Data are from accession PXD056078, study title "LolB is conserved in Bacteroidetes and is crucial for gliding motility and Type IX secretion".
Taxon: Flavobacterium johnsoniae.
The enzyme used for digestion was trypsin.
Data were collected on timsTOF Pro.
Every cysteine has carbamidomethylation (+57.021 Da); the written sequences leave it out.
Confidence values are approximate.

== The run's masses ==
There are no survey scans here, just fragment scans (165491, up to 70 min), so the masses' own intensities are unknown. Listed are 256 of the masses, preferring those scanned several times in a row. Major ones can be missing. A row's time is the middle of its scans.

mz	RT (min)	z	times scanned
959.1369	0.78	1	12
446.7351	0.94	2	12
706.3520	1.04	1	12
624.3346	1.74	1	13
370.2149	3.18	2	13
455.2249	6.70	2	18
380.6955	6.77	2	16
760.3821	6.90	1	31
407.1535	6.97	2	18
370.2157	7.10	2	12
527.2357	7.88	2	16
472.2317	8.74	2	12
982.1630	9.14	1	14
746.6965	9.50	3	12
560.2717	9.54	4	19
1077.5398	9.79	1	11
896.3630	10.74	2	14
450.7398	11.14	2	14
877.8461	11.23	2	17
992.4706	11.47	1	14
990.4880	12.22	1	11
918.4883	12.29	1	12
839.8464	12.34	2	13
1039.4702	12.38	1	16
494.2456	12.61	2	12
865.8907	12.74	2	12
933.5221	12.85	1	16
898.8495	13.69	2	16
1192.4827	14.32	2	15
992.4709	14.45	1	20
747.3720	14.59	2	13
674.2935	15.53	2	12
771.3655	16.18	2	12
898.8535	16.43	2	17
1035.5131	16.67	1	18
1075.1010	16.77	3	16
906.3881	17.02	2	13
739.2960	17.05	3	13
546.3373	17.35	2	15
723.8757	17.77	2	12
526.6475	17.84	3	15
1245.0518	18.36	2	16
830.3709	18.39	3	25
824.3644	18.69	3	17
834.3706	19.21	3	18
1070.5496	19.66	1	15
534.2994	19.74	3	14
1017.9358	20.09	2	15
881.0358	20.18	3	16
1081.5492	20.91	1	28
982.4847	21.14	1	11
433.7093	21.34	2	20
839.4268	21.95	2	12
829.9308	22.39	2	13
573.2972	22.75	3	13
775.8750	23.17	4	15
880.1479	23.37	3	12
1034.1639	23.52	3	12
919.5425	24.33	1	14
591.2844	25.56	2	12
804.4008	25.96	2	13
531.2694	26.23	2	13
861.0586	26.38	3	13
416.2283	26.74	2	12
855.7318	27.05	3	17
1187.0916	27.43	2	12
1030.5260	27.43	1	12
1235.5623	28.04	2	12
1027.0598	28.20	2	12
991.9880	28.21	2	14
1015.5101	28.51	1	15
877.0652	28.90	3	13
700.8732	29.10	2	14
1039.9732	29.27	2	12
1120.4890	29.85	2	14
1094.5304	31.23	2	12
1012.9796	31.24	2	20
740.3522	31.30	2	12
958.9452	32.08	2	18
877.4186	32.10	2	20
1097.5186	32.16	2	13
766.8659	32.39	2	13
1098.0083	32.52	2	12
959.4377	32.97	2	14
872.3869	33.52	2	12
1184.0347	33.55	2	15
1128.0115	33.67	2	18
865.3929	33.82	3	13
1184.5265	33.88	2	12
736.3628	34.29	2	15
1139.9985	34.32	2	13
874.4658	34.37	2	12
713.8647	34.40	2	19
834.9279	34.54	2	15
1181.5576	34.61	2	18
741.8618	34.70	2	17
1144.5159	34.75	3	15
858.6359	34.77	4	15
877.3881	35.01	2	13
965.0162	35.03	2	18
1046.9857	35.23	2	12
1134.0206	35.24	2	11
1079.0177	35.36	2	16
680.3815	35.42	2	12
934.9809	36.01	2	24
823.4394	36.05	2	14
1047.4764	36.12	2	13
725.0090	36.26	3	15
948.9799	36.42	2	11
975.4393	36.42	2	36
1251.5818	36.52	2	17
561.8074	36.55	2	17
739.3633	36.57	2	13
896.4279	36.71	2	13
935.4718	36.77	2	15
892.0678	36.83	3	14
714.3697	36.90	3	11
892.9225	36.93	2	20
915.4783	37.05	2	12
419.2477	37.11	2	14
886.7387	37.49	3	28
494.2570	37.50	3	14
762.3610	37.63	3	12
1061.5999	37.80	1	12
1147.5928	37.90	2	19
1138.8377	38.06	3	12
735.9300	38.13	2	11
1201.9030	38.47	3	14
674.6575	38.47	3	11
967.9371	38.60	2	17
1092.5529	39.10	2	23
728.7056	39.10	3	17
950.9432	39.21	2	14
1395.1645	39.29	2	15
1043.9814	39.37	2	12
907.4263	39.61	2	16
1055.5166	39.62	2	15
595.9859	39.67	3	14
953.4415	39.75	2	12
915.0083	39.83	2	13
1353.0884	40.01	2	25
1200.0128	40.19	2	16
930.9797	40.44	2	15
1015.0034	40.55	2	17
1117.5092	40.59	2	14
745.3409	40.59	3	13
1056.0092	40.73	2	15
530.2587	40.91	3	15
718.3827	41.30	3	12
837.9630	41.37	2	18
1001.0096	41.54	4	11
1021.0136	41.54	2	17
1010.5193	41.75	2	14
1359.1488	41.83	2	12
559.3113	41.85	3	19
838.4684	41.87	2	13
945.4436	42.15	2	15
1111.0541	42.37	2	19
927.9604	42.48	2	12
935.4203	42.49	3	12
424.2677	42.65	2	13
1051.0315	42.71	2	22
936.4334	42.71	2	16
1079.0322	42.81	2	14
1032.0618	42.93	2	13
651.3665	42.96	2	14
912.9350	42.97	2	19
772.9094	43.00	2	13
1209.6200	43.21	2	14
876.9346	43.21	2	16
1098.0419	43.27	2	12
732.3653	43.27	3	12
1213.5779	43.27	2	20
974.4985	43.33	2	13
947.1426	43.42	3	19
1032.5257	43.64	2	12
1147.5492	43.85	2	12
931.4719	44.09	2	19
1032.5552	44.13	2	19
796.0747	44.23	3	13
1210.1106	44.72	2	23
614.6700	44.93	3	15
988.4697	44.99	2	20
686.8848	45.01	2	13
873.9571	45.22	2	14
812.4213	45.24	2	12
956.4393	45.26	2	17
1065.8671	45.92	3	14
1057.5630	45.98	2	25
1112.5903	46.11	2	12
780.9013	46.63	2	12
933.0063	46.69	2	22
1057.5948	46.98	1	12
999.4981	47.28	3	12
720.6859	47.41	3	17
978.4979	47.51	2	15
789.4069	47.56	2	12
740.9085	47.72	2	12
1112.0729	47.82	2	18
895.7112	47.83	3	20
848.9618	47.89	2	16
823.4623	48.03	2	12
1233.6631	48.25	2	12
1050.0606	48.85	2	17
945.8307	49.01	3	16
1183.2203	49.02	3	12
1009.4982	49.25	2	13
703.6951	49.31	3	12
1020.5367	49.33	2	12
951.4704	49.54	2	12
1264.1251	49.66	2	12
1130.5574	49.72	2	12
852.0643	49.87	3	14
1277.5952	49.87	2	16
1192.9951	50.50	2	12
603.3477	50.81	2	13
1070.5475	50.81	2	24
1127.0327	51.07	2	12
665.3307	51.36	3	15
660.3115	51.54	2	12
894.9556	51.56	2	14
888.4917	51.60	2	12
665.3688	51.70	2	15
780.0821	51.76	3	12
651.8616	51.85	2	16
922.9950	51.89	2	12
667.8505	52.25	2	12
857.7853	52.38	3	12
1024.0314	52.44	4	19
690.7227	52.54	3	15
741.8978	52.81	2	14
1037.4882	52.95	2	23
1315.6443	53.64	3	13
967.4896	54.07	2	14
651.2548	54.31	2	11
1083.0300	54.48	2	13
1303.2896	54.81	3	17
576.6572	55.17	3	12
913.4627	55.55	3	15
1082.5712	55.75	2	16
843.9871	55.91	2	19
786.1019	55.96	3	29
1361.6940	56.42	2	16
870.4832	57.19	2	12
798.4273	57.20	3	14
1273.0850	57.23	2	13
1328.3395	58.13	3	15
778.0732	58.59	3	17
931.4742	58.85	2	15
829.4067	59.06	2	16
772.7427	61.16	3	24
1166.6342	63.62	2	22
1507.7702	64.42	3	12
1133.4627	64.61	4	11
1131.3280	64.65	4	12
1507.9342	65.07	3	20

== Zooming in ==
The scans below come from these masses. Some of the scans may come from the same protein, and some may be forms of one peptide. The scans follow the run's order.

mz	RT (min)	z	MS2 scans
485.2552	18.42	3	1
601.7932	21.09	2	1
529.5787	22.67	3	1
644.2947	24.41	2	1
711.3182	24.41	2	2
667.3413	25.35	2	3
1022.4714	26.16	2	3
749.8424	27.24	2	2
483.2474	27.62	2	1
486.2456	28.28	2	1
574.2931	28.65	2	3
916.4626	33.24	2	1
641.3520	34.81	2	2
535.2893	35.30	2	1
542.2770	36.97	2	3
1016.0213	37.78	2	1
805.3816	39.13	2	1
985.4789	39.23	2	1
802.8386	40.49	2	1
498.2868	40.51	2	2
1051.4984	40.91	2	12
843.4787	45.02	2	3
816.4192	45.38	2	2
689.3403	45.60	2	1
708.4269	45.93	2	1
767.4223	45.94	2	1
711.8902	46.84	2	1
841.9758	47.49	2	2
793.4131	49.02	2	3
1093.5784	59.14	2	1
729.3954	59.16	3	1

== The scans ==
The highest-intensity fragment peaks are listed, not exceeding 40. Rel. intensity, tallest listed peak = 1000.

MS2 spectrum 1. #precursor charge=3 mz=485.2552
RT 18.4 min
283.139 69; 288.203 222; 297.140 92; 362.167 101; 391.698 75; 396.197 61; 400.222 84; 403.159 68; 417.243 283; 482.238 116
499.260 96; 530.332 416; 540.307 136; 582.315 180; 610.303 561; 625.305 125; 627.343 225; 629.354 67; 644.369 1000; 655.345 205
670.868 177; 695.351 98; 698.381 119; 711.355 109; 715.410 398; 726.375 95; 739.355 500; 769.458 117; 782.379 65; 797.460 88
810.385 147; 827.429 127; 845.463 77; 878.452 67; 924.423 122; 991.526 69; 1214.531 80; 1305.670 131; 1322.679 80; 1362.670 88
Call: GGGRPGQEANIEIR
Assignment confidence: 0.99
Peak identities: 644.369 -> y5; 610.303 -> b7; 739.355 -> b8; 530.332 -> y4; 715.410 -> y6; 417.243 -> y3; 627.343 -> y5-NH3; 288.203 -> y2; 810.385 -> b9; 827.429 -> y7-NH3; 924.423 -> b10; 698.381 -> y6-NH3; 482.238 -> b6; 711.355 -> a8; 297.140 -> b7-NH3++; 400.222 -> y3-NH3; 1322.679 -> y12-NH3; 283.139 -> internal PGQ

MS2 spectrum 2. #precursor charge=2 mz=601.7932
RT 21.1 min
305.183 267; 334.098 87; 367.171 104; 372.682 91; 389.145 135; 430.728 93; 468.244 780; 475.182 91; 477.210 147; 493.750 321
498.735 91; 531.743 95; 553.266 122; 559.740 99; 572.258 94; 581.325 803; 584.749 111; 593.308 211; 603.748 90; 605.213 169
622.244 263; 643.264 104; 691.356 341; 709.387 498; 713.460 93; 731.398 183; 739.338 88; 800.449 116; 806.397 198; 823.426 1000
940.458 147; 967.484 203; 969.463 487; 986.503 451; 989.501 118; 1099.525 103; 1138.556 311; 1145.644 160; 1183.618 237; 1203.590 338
Call: DTYNQIYGTK
Assignment confidence: 0.99
Peak identities: 823.426 -> y7; 581.325 -> y5; 468.244 -> y4; 709.387 -> y6; 969.463 -> y8-NH3; 986.503 -> y8; 493.750 -> y8++; 305.183 -> y3; 622.244 -> b5; 806.397 -> y7-NH3; 605.213 -> b5-NH3

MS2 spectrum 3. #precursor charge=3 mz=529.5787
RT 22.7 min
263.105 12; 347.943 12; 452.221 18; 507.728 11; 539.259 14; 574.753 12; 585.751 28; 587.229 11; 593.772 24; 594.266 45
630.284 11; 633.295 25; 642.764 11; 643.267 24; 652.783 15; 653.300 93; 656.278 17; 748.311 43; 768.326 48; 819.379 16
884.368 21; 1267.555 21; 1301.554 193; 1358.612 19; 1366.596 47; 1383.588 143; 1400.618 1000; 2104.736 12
Call: SVVDRFDDNSNYR
Assignment confidence: 0.99
Peak identities: 1400.618 -> y11; 1301.554 -> y10; 1383.588 -> y11-NH3; 653.300 -> y5; 768.326 -> y6; 593.772 -> y9++; 452.221 -> y3; 539.259 -> y4; 263.105 -> internal FD; 642.764 -> y10-NH3++

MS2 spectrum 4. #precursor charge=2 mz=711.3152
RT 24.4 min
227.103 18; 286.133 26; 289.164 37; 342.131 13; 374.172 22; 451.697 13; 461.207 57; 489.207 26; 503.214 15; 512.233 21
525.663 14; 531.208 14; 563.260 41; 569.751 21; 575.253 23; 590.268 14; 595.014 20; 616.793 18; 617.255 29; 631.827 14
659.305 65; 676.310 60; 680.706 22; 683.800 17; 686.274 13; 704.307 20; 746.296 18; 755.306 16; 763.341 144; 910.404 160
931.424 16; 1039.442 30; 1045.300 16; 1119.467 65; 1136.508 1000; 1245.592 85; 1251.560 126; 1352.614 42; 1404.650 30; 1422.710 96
Call: GLDPEFSNTGDNR
Assignment confidence: 0.99
Peak identities: 1136.508 -> y10; 910.404 -> y8; 763.341 -> y7; 1119.467 -> y10-NH3; 659.305 -> b6; 676.310 -> y6; 461.207 -> y4; 289.164 -> y2; 1039.442 -> y9; 617.255 -> y11-H2O++; 374.172 -> internal PEF; 512.233 -> b5; 227.103 -> internal PE; 746.296 -> y7-NH3; 342.131 -> internal DPE

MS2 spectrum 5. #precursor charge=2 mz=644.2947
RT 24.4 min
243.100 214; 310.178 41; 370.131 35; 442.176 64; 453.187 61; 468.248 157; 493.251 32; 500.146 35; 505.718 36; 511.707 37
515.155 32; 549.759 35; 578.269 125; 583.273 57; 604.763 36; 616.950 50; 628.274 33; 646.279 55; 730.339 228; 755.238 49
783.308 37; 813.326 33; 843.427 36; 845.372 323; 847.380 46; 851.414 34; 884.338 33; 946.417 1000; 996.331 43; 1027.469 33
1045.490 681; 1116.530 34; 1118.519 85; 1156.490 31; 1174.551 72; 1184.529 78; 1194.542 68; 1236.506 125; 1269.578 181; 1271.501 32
Call: NGAVTDFDGTYK
Assignment confidence: 0.99
Peak identities: 946.417 -> y8; 1045.490 -> y9; 845.372 -> y7; 730.339 -> y6; 468.248 -> y4; 578.269 -> y11-H2O++; 583.273 -> y5; 310.178 -> y2; 549.759 -> y10-H2O++; 1116.530 -> y10; 1027.469 -> y9-H2O

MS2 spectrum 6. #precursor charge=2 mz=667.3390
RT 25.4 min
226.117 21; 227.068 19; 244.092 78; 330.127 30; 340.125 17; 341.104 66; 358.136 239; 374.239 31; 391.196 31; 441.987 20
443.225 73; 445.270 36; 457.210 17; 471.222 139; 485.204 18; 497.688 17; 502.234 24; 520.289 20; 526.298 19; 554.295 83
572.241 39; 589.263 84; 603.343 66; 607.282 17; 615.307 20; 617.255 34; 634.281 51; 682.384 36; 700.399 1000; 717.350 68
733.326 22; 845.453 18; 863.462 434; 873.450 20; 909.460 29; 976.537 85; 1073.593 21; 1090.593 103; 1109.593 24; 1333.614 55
Call: DQNLYPSAAQVK
Assignment confidence: 0.99
Peak identities: 700.399 -> y7; 863.462 -> y8; 358.136 -> b3; 471.222 -> b4; 1090.593 -> y10; 976.537 -> y9; 554.295 -> internal PSAAQV; 244.092 -> b2; 443.225 -> a4; 603.343 -> y6; 341.104 -> b3-NH3; 634.281 -> b5; 682.384 -> y7-H2O; 445.270 -> y4; 617.255 -> b5-NH3; 374.239 -> y3; 391.196 -> internal NLY; 227.068 -> b2-NH3; 845.453 -> y8-H2O; 340.125 -> b3-H2O

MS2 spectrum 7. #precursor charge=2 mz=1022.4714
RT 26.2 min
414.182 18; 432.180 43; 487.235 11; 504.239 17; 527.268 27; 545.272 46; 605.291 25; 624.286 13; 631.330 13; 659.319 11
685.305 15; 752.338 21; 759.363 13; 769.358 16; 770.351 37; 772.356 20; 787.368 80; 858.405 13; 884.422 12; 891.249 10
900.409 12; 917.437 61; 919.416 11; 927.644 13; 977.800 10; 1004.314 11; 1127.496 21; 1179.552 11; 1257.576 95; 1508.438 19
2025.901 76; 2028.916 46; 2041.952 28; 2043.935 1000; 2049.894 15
Call: GSWTLNQPQDPSQTDQNK
Assignment confidence: 0.90
Peak identities: 2043.935 -> p; 1257.576 -> y11; 787.368 -> b7; 917.437 -> y8; 545.272 -> b5; 432.180 -> b4; 770.351 -> b7-NH3; 527.268 -> b5-H2O; 605.291 -> y5; 1127.496 -> b10; 414.182 -> b4-H2O; 504.239 -> y4; 769.358 -> b7-H2O; 900.409 -> y8-NH3; 884.422 -> b8; 659.319 -> b6

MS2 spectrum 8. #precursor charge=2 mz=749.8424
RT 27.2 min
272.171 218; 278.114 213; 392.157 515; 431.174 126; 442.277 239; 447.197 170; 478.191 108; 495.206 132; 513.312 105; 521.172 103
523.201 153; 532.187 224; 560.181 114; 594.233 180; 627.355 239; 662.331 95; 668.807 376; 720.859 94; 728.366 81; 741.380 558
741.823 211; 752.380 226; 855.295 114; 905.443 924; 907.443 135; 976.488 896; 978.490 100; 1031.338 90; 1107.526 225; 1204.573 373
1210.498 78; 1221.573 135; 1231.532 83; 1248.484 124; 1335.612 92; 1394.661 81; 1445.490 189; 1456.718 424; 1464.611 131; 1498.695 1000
Call: YNNMAYDNAGLPR
Assignment confidence: 0.99
Peak identities: 905.443 -> y8; 976.488 -> y9; 392.157 -> b3; 442.277 -> y4; 627.355 -> y6; 1107.526 -> y10; 272.171 -> y2; 278.114 -> b2; 594.233 -> b5; 523.201 -> b4; 1221.573 -> y11; 495.206 -> a4; 431.174 -> internal NNMA; 855.295 -> b7-NH3; 513.312 -> y5; 1335.612 -> y12; 1210.498 -> b11-NH3

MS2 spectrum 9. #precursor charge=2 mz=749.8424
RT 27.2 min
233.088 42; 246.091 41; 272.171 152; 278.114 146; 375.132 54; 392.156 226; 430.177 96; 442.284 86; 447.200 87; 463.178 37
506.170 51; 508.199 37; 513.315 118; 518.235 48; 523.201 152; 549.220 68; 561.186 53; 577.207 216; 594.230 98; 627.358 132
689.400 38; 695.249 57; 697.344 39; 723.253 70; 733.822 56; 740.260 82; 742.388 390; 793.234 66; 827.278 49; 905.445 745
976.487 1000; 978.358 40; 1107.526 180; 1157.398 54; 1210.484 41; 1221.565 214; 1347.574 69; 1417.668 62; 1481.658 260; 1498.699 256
The same precursor as scan 8 and at about the same time. The peaks in common include scan 8's y2, y4, y5, y6, y8, y9, y10 and y11.
Call: YNNMAYDNAGLPR
Assignment confidence: 0.99
Peak identities: 976.487 -> y9; 905.445 -> y8; 742.388 -> y7; 392.156 -> b3; 577.207 -> b5-NH3; 1221.565 -> y11; 1107.526 -> y10; 272.171 -> y2; 523.201 -> b4; 278.114 -> b2; 627.358 -> y6; 513.315 -> y5; 594.230 -> b5; 442.284 -> y4; 740.260 -> b6-NH3; 375.132 -> b3-NH3; 506.170 -> b4-NH3; 246.091 -> internal NM; 1210.484 -> b11-NH3

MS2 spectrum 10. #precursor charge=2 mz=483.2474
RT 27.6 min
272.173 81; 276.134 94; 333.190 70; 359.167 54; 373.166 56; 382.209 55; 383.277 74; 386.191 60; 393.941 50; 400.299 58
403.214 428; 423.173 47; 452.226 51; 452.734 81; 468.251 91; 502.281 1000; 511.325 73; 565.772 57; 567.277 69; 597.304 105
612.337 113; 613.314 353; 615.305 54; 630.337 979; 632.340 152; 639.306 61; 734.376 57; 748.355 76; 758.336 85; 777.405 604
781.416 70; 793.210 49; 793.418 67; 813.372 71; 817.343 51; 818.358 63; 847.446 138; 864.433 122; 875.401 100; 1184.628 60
Call: TSFQVMPR
Assignment confidence: 0.99
Peak identities: 502.281 -> y4; 630.337 -> y5; 777.405 -> y6; 403.214 -> y3; 613.314 -> y5-NH3; 864.433 -> y7; 276.134 -> internal FQ; 272.173 -> y2; 386.191 -> y3-NH3

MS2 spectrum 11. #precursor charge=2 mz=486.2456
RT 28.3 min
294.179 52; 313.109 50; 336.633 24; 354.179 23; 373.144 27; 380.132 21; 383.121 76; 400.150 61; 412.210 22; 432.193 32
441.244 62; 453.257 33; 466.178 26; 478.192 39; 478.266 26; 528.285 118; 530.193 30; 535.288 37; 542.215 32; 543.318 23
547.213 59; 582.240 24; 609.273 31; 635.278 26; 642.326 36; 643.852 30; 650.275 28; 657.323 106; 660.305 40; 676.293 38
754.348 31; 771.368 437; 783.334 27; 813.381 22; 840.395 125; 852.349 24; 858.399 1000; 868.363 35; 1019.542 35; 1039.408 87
Call: ISNESFFK
Assignment confidence: 0.99
Peak identities: 858.399 -> y7; 771.368 -> y6; 840.395 -> y7-H2O; 528.285 -> y4; 657.323 -> y5; 441.244 -> y3; 294.179 -> y2; 660.305 -> b6-H2O; 478.192 -> internal NESF; 754.348 -> y6-NH3

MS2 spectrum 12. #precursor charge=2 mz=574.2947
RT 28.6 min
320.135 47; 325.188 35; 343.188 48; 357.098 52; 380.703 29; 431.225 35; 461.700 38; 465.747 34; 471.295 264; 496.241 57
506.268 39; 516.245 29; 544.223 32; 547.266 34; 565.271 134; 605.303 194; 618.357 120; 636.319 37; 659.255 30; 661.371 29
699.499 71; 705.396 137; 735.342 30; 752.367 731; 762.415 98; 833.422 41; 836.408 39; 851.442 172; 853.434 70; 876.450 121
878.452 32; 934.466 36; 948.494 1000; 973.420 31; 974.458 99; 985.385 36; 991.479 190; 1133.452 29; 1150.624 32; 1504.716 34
Call: GVDNGSFPNLK
Assignment confidence: 0.99
Peak identities: 471.295 -> y4; 991.479 -> y9; 705.396 -> y6; 876.450 -> y8; 618.357 -> y5; 974.458 -> y9-NH3; 762.415 -> y7; 496.241 -> y9++; 325.188 -> internal PNL

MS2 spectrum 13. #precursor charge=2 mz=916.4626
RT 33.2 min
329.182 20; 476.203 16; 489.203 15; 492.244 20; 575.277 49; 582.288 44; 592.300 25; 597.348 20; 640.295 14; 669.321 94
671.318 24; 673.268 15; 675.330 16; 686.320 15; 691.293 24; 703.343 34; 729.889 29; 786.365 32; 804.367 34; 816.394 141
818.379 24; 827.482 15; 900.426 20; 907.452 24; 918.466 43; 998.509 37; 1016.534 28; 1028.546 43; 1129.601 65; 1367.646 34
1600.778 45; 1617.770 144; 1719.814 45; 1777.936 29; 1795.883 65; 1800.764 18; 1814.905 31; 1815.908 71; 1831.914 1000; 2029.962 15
Call: ITTGSDQTLVFSSQGYK
Assignment confidence: 0.90
Peak identities: 1831.914 -> p; 1617.770 -> y15; 816.394 -> y7; 669.321 -> y6; 1129.601 -> y10; 575.277 -> b6; 1600.778 -> y15-NH3; 582.288 -> y5; 1028.546 -> y9; 998.509 -> b10-H2O; 804.367 -> b8; 786.365 -> b8-H2O; 1016.534 -> b10; 907.452 -> p-H2O++; 900.426 -> b9-NH3

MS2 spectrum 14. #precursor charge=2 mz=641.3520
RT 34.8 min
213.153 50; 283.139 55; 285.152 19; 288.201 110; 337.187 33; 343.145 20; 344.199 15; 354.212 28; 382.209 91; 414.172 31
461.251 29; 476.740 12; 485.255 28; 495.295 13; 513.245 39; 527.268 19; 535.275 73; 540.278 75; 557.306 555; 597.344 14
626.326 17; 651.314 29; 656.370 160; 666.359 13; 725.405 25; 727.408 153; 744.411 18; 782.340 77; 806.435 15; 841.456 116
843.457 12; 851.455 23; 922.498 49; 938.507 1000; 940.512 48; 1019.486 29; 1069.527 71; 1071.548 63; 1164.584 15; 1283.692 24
Call: VIMPNAVPGDIR
Assignment confidence: 0.99
Peak identities: 938.507 -> y9; 557.306 -> y5; 656.370 -> y6; 727.408 -> y7; 841.456 -> y8; 288.201 -> y2; 382.209 -> internal PNAV; 540.278 -> y5-NH3; 535.275 -> y10++; 1069.527 -> y10; 283.139 -> internal PNA; 461.251 -> y9-NH3++; 725.405 -> b7; 343.145 -> internal MPN; 626.326 -> b6; 344.199 -> b3

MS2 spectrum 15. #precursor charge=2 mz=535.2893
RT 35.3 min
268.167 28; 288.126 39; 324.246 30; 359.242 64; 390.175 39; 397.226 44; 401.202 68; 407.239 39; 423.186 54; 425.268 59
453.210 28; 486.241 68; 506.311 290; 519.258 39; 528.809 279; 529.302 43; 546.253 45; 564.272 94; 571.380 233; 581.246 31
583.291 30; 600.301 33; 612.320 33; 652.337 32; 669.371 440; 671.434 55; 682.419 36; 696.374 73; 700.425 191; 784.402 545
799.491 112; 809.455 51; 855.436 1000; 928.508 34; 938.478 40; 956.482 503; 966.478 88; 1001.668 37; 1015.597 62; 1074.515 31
Call: LTADYFIAR
Assignment confidence: 0.99
Peak identities: 855.436 -> y7; 784.402 -> y6; 956.482 -> y8; 669.371 -> y5; 506.311 -> y4; 564.272 -> b5; 401.202 -> b4; 359.242 -> y3; 546.253 -> b5-H2O; 938.478 -> y8-H2O; 652.337 -> y5-NH3; 268.167 -> b3-H2O

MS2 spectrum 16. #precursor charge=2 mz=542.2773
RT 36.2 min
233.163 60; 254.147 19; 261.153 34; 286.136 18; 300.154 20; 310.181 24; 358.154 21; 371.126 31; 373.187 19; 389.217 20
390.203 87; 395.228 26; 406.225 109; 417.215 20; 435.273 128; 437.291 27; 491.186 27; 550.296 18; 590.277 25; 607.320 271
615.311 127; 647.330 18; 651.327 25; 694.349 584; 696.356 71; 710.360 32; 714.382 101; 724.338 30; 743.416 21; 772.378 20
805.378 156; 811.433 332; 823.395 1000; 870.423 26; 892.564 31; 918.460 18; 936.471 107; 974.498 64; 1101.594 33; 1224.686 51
Call: FLESGDFIR
Assignment confidence: 0.99
Peak identities: 823.395 -> y7; 694.349 -> y6; 607.320 -> y5; 805.378 -> y7-H2O; 435.273 -> y3; 936.471 -> y8; 390.203 -> b3; 233.163 -> a2; 550.296 -> y4; 918.460 -> y8-H2O

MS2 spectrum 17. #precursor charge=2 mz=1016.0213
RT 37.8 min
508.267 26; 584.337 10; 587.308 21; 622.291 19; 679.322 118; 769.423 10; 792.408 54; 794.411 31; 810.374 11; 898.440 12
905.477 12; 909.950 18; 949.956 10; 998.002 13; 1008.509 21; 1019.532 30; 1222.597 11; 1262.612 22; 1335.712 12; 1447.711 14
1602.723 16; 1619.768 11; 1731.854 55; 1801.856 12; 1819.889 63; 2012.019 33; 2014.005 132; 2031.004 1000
Call: LVSLGNGQNENIIGNTMTR
Assignment confidence: 0.99
Peak identities: 679.322 -> y6; 1731.854 -> y16; 792.408 -> y7; 1019.532 -> y9; 1262.612 -> y11; 622.291 -> y5; 909.950 -> y17++; 1447.711 -> y13; 1335.712 -> b13-NH3; 1801.856 -> y17-NH3; 905.477 -> y8; 1222.597 -> b12-NH3; 769.423 -> b8; 584.337 -> b6

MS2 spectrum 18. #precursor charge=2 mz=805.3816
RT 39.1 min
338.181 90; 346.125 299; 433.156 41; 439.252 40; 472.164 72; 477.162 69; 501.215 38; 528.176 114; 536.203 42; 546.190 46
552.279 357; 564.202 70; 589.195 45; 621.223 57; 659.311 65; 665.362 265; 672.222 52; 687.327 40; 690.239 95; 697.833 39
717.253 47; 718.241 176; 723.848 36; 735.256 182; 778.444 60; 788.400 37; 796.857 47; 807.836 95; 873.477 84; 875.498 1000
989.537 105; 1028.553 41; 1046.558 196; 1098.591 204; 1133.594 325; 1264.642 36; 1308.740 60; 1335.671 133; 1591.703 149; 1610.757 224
Call: TDEMSGNPIIDVYR
Assignment confidence: 0.99
Peak identities: 875.498 -> y7; 552.279 -> y4; 1133.594 -> y10; 346.125 -> b3; 665.362 -> y5; 1046.558 -> y9; 735.256 -> b7; 718.241 -> b7-NH3; 989.537 -> y8; 338.181 -> y2; 564.202 -> b5; 477.162 -> b4; 778.444 -> y6; 621.223 -> b6; 717.253 -> b7-H2O; 796.857 -> p-NH3++; 546.190 -> b5-H2O; 536.203 -> a5; 1028.553 -> y9-H2O; 439.252 -> internal PIID; 1264.642 -> y11

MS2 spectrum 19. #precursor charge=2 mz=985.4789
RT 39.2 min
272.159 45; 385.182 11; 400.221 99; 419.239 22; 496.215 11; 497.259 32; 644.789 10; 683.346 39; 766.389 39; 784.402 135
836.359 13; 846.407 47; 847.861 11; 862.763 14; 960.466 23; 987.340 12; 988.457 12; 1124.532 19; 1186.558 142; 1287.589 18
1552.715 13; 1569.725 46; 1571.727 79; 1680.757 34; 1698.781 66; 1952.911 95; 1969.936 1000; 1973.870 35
Call: TGIQPWTPENPNTDFPR
Assignment confidence: 0.99
Peak identities: 1969.936 -> p; 1186.558 -> y10; 784.402 -> b7; 400.221 -> b4; 1698.781 -> b15; 846.407 -> y7; 272.159 -> b3; 766.389 -> b7-H2O; 683.346 -> b6; 1680.757 -> b15-H2O; 960.466 -> y8; 419.239 -> y3; 1124.532 -> b10; 1287.589 -> y11; 1552.715 -> y13-H2O

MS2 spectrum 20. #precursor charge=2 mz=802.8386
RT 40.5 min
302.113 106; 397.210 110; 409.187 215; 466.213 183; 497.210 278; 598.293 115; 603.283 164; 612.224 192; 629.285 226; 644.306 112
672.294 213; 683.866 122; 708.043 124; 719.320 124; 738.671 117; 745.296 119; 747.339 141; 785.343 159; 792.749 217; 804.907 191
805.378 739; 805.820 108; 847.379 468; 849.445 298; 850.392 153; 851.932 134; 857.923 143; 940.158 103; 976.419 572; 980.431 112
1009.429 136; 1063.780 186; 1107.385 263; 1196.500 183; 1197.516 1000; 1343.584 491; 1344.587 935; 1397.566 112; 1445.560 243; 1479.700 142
Call: FNFGYETSFDSYK
Assignment confidence: 0.90
Peak identities: 976.419 -> y8; 1343.584 -> y11; 847.379 -> y7; 409.187 -> b3; 672.294 -> y11++; 1196.500 -> y10; 466.213 -> b4; 397.210 -> y3

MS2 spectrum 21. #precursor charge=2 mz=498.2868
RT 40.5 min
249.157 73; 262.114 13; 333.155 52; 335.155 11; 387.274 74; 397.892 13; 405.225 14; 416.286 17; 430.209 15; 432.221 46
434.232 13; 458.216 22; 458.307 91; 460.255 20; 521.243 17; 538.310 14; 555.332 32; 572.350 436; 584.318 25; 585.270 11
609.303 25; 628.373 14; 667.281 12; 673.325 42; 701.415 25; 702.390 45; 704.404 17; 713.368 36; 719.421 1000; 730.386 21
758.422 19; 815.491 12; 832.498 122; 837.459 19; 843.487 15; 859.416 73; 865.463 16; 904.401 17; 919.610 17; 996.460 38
Call: YLFNAVIR
Assignment confidence: 0.99
Peak identities: 719.421 -> y6; 572.350 -> y5; 832.498 -> y7; 458.307 -> y4; 387.274 -> y3; 249.157 -> a2; 333.155 -> internal FNA; 432.221 -> internal FNAV; 702.390 -> y6-NH3; 555.332 -> y5-NH3; 609.303 -> b5; 521.243 -> b4-NH3

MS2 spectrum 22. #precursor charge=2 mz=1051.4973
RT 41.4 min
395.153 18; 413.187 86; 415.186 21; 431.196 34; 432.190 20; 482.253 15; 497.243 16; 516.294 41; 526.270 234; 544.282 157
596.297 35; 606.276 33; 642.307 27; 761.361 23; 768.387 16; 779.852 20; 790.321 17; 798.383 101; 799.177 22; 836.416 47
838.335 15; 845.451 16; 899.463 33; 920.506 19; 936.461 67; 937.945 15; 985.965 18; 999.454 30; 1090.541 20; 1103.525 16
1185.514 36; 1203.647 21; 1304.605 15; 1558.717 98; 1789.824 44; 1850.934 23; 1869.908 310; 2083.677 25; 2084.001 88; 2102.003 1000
Call: MTPTIPLYDASNPGGYGYGK
Assignment confidence: 0.90
Peak identities: 2102.003 -> p; 1869.908 -> y18; 526.270 -> b5-H2O; 544.282 -> b5; 798.383 -> y8; 1558.717 -> y15; 413.187 -> b4-H2O; 836.416 -> y16++; 1185.514 -> y12; 431.196 -> b4; 899.463 -> b8-H2O; 999.454 -> y10; 779.852 -> y15++; 432.190 -> internal PGGYG; 985.965 -> y19++; 1103.525 -> b10; 1304.605 -> b12

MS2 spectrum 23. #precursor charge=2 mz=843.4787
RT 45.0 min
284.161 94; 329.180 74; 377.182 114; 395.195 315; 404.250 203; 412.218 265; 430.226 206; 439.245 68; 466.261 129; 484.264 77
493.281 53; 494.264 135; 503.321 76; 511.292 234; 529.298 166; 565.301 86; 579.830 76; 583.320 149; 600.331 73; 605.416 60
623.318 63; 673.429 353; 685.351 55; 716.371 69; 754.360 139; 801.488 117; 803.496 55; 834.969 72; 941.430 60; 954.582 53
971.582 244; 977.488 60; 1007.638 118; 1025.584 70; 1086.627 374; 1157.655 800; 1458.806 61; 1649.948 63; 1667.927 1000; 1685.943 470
Call: QVTTVADGLQGLVTGVK
Assignment confidence: 0.99
Peak identities: 1157.655 -> y12; 1685.943 -> p; 1086.627 -> y11; 673.429 -> y7; 412.218 -> b4-H2O; 971.582 -> y10; 511.292 -> b5-H2O; 430.226 -> b4; 404.250 -> y4; 529.298 -> b5; 583.320 -> b6-NH3; 754.360 -> b8-H2O; 801.488 -> y8; 503.321 -> y5; 329.180 -> b3; 600.331 -> b6; 834.969 -> p-NH3++; 1458.806 -> y15

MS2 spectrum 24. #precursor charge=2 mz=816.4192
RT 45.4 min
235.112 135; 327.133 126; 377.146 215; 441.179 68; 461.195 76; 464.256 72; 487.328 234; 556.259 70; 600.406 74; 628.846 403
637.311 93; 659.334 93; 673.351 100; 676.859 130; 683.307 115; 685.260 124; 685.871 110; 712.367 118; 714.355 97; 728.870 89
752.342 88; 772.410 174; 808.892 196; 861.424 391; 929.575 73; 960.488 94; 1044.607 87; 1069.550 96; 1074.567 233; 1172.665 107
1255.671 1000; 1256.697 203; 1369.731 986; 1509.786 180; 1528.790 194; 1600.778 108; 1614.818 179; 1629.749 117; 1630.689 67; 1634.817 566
Call: DFNPNDIESIQVLK
Assignment confidence: 0.90
Peak identities: 1255.671 -> y11; 1369.731 -> y12; 487.328 -> y4; 377.146 -> b3; 235.112 -> a2; 676.859 -> y12-NH3++; 327.133 -> internal PND; 685.260 -> b6-H2O; 1044.607 -> y9; 600.406 -> y5; 929.575 -> y8
Probably co-isolated: ASSSQVLVFSYIGM[+15.9949]K (2+), giving 464.256 -> y4; 673.351 -> b7; 714.355 -> y6; 861.424 -> y7; 960.488 -> y8

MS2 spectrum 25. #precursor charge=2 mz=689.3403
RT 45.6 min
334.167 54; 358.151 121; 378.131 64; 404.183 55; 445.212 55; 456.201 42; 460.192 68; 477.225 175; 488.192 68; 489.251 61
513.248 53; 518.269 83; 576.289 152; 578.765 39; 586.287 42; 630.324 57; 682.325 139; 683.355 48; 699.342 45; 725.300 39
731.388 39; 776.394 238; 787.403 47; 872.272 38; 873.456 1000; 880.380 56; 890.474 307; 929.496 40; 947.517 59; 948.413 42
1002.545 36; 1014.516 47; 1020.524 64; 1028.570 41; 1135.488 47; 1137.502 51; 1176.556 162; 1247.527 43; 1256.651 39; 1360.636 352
Call: WGNFPSLSAGWR
Assignment confidence: 0.90
Peak identities: 873.456 -> y8; 776.394 -> y7; 576.289 -> y5; 358.151 -> b3; 488.192 -> b4-NH3; 1020.524 -> y9; 489.251 -> y4

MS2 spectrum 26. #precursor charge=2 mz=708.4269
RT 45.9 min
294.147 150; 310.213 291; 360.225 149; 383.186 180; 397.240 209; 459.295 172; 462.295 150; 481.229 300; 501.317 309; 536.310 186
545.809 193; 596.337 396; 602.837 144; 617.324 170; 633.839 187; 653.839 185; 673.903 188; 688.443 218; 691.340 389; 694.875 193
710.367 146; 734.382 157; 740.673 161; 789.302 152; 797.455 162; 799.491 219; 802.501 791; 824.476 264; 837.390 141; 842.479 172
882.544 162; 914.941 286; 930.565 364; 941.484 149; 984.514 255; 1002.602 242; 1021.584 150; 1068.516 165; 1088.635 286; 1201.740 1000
Call: LTLSAQNILTITK
Assignment confidence: 0.90
Peak identities: 802.501 -> y7; 596.337 -> b6-H2O; 930.565 -> y8; 310.213 -> b3-H2O; 1088.635 -> y10; 397.240 -> b4-H2O; 536.310 -> y10-NH3++; 462.295 -> y4

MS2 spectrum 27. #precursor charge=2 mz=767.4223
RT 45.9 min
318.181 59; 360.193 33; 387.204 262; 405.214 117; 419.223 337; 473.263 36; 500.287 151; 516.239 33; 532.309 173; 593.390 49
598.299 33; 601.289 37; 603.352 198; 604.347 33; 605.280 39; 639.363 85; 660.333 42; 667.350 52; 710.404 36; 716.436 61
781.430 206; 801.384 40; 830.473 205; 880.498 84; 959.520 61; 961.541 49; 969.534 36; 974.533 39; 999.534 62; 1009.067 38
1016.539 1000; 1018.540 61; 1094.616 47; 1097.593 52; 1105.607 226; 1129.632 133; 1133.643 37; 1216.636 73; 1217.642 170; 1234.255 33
Call: GIFSIGENLAISNAK
Assignment confidence: 0.99
Peak identities: 1016.539 -> y10; 419.223 -> y4; 387.204 -> b4-H2O; 830.473 -> y8; 603.352 -> y6; 532.309 -> y5; 500.287 -> b5-H2O; 1129.632 -> y11; 405.214 -> b4; 1216.636 -> y12; 716.436 -> y7; 959.520 -> y9; 318.181 -> b3; 1097.593 -> b11-H2O; 801.384 -> b8-NH3

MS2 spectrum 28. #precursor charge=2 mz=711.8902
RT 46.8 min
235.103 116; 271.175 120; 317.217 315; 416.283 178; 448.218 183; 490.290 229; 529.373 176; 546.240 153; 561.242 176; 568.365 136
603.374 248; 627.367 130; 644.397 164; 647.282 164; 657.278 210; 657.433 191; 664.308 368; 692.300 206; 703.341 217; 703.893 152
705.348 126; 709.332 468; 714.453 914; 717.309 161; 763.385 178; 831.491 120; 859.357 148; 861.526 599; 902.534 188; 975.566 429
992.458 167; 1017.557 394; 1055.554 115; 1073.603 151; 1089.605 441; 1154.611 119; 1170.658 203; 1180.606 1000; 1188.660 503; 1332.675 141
Call: SFVNNFGQIVLGK
Assignment confidence: 0.99
Peak identities: 714.453 -> y7; 861.526 -> y8; 1188.660 -> y11; 709.332 -> b6; 1089.605 -> y10; 975.566 -> y9; 317.217 -> y3; 692.300 -> b6-NH3; 657.433 -> y6; 448.218 -> b4; 416.283 -> y4; 529.373 -> y5

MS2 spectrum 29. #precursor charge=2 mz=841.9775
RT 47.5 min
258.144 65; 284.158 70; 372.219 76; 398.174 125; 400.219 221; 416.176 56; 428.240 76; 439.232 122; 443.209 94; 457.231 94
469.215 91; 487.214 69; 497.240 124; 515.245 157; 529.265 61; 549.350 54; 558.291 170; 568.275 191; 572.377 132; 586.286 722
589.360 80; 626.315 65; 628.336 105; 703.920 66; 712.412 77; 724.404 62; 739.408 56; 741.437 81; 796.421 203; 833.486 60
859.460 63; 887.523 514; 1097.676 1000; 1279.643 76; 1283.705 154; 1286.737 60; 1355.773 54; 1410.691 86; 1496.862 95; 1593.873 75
Call: VASAAGEPIPFANVVIK
Assignment confidence: 0.90
Peak identities: 1097.676 -> y10; 586.286 -> b7; 887.523 -> y8; 400.219 -> b5; 796.421 -> b9; 568.275 -> b7-H2O; 558.291 -> a7; 572.377 -> y5; 439.232 -> b6-H2O; 258.144 -> b3; 549.350 -> y10++

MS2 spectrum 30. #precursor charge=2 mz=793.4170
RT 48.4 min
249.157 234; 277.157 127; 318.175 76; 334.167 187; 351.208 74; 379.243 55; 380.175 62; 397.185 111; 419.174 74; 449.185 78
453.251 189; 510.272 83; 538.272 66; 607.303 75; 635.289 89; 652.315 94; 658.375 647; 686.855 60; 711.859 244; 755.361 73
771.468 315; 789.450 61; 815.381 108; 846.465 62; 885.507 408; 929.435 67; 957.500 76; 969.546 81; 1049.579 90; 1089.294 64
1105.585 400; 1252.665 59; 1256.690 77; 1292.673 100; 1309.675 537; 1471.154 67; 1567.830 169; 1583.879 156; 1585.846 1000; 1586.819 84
Call: YIGFGYNLPDSVLK
Assignment confidence: 0.99
Peak identities: 1585.846 -> p; 658.375 -> y6; 1309.675 -> y12; 885.507 -> y8; 1105.585 -> y10; 771.468 -> y7; 249.157 -> a2; 277.157 -> b2; 815.381 -> b7; 1292.673 -> y12-NH3; 510.272 -> a5; 538.272 -> b5; 1252.665 -> y11

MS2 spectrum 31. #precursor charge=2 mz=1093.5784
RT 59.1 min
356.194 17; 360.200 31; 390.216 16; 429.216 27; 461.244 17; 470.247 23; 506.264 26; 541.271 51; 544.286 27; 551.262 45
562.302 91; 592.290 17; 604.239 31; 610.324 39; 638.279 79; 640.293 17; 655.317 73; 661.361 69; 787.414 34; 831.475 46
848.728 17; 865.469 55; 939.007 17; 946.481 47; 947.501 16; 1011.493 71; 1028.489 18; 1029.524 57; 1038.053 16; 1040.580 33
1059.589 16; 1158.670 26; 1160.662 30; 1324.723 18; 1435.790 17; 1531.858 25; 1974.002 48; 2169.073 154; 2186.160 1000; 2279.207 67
Call: NLQNANPLYVIDGLVTTANR
Assignment confidence: 0.99
Peak identities: 2186.160 -> p; 562.302 -> y5; 638.279 -> b6-NH3; 655.317 -> b6; 1011.493 -> b9-NH3; 661.361 -> y6; 865.469 -> b8; 541.271 -> b5; 946.481 -> y9; 831.475 -> y8; 360.200 -> y3; 544.286 -> y5-H2O; 1158.670 -> y11; 1531.858 -> y14; 356.194 -> b3; 461.244 -> y4; 1059.589 -> y10

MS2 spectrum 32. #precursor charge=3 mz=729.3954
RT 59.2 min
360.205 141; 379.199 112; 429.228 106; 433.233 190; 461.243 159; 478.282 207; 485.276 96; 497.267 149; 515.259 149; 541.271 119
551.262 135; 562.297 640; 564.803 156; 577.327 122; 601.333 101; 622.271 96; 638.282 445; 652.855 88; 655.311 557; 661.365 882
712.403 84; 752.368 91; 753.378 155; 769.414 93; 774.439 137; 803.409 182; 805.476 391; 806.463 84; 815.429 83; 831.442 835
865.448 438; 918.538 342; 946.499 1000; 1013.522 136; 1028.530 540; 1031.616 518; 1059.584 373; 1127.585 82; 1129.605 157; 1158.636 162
Same neutral mass as scan 31, in a different charge state and at about the same time. Recurring here: that scan's b5, b6, y3, y4, y5, y6, y9 and y10.
Call: NLQNANPLYVIDGLVTTANR
Assignment confidence: 0.99
Peak identities: 946.499 -> y9; 661.365 -> y6; 562.297 -> y5; 655.311 -> b6; 1028.530 -> b9; 638.282 -> b6-NH3; 865.448 -> b8; 1059.584 -> y10; 1158.636 -> y11; 461.243 -> y4; 360.205 -> y3; 774.439 -> y7; 541.271 -> b5; 752.368 -> b7; 652.855 -> y12-NH3++; 1127.585 -> b10

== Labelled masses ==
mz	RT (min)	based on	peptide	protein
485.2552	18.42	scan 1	GGGRPGQEANIEIR	SusC-like TonB-dependent receptor (A5FIC3)
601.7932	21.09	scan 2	DTYNQIYGTK	SusC-like TonB-dependent receptor (A5FIC3)
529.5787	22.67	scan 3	SVVDRFDDNSNYR	SusC-like TonB-dependent receptor (A5FIC3)
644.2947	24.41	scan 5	NGAVTDFDGTYK	SusC-like TonB-dependent receptor (A5FIC3)
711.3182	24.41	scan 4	GLDPEFSNTGDNR	SusC-like TonB-dependent receptor (A5FIC3)
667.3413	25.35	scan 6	DQNLYPSAAQVK	SusC-like TonB-dependent receptor (A5FIC3)
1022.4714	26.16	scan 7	GSWTLNQPQDPSQTDQNK	SusC-like TonB-dependent receptor (A5FIC3)
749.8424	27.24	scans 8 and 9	YNNMAYDNAGLPR	SusC-like TonB-dependent receptor (A5FIC3)
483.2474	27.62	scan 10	TSFQVMPR	SusC-like TonB-dependent receptor (A5FIC3)
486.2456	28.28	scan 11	ISNESFFK	SusC-like TonB-dependent receptor (A5FIC3)
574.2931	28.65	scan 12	GVDNGSFPNLK	SusC-like TonB-dependent receptor (A5FIC3)
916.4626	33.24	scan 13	ITTGSDQTLVFSSQGYK	SusC-like TonB-dependent receptor (A5FIC3)
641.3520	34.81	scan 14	VIMPNAVPGDIR	SusC-like TonB-dependent receptor (A5FIC3)
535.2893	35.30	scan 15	LTADYFIAR	SusC-like TonB-dependent receptor (A5FIC3)
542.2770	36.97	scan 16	FLESGDFIR	SusC-like TonB-dependent receptor (A5FIC3)
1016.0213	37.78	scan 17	LVSLGNGQNENIIGNTMTR	SusC-like TonB-dependent receptor (A5FIC3)
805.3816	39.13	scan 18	TDEMSGNPIIDVYR	SusC-like TonB-dependent receptor (A5FIC3)
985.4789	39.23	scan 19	TGIQPWTPENPNTDFPR	SusC-like TonB-dependent receptor (A5FIC3)
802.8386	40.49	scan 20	FNFGYETSFDSYK	SusC-like TonB-dependent receptor (A5FIC3)
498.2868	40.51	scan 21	YLFNAVIR	SusC-like TonB-dependent receptor (A5FIC3)
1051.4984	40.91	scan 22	MTPTIPLYDASNPGGYGYGK	SusC-like TonB-dependent receptor (A5FIC3)
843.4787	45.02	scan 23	QVTTVADGLQGLVTGVK	SusC-like TonB-dependent receptor (A5FIC3)
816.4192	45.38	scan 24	DFNPNDIESIQVLK	SusC-like TonB-dependent receptor (A5FIC3)
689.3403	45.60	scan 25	WGNFPSLSAGWR	SusC-like TonB-dependent receptor (A5FIC3)
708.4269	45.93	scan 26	LTLSAQNILTITK	SusC-like TonB-dependent receptor (A5FIC3)
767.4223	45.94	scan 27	GIFSIGENLAISNAK	SusC-like TonB-dependent receptor (A5FIC3)
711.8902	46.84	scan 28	SFVNNFGQIVLGK	SusC-like TonB-dependent receptor (A5FIC3)
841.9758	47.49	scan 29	VASAAGEPIPFANVVIK	SusC-like TonB-dependent receptor (A5FIC3)
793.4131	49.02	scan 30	YIGFGYNLPDSVLK	SusC-like TonB-dependent receptor (A5FIC3)
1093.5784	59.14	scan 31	NLQNANPLYVIDGLVTTANR	SusC-like TonB-dependent receptor (A5FIC3)
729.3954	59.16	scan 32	NLQNANPLYVIDGLVTTANR	SusC-like TonB-dependent receptor (A5FIC3)

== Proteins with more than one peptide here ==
- Scans 1, 2, 3, 4, 5, 6, 7, 8, 9, 10, 11, 12, 13, 14, 15, 16, 17, 18, 19, 20, 21, 22, 23, 24, 25, 26, 27, 28, 29, 30, 31 and 32: 30 peptides of SusC-like TonB-dependent receptor (Fjoh_2020, A5FIC3). These scans cover residues 38-54, 58-86, 141-157, 160-173, 177-210, 247-254, 266-278, 347-395, 440-452, 458-475, 509-518, 566-573, 586-605, 633-657, 686-694, 755-773, 806-817, 875-904, 920-928, 931-944, 953-965, 968-980 and 985-995 of its 1005 residues.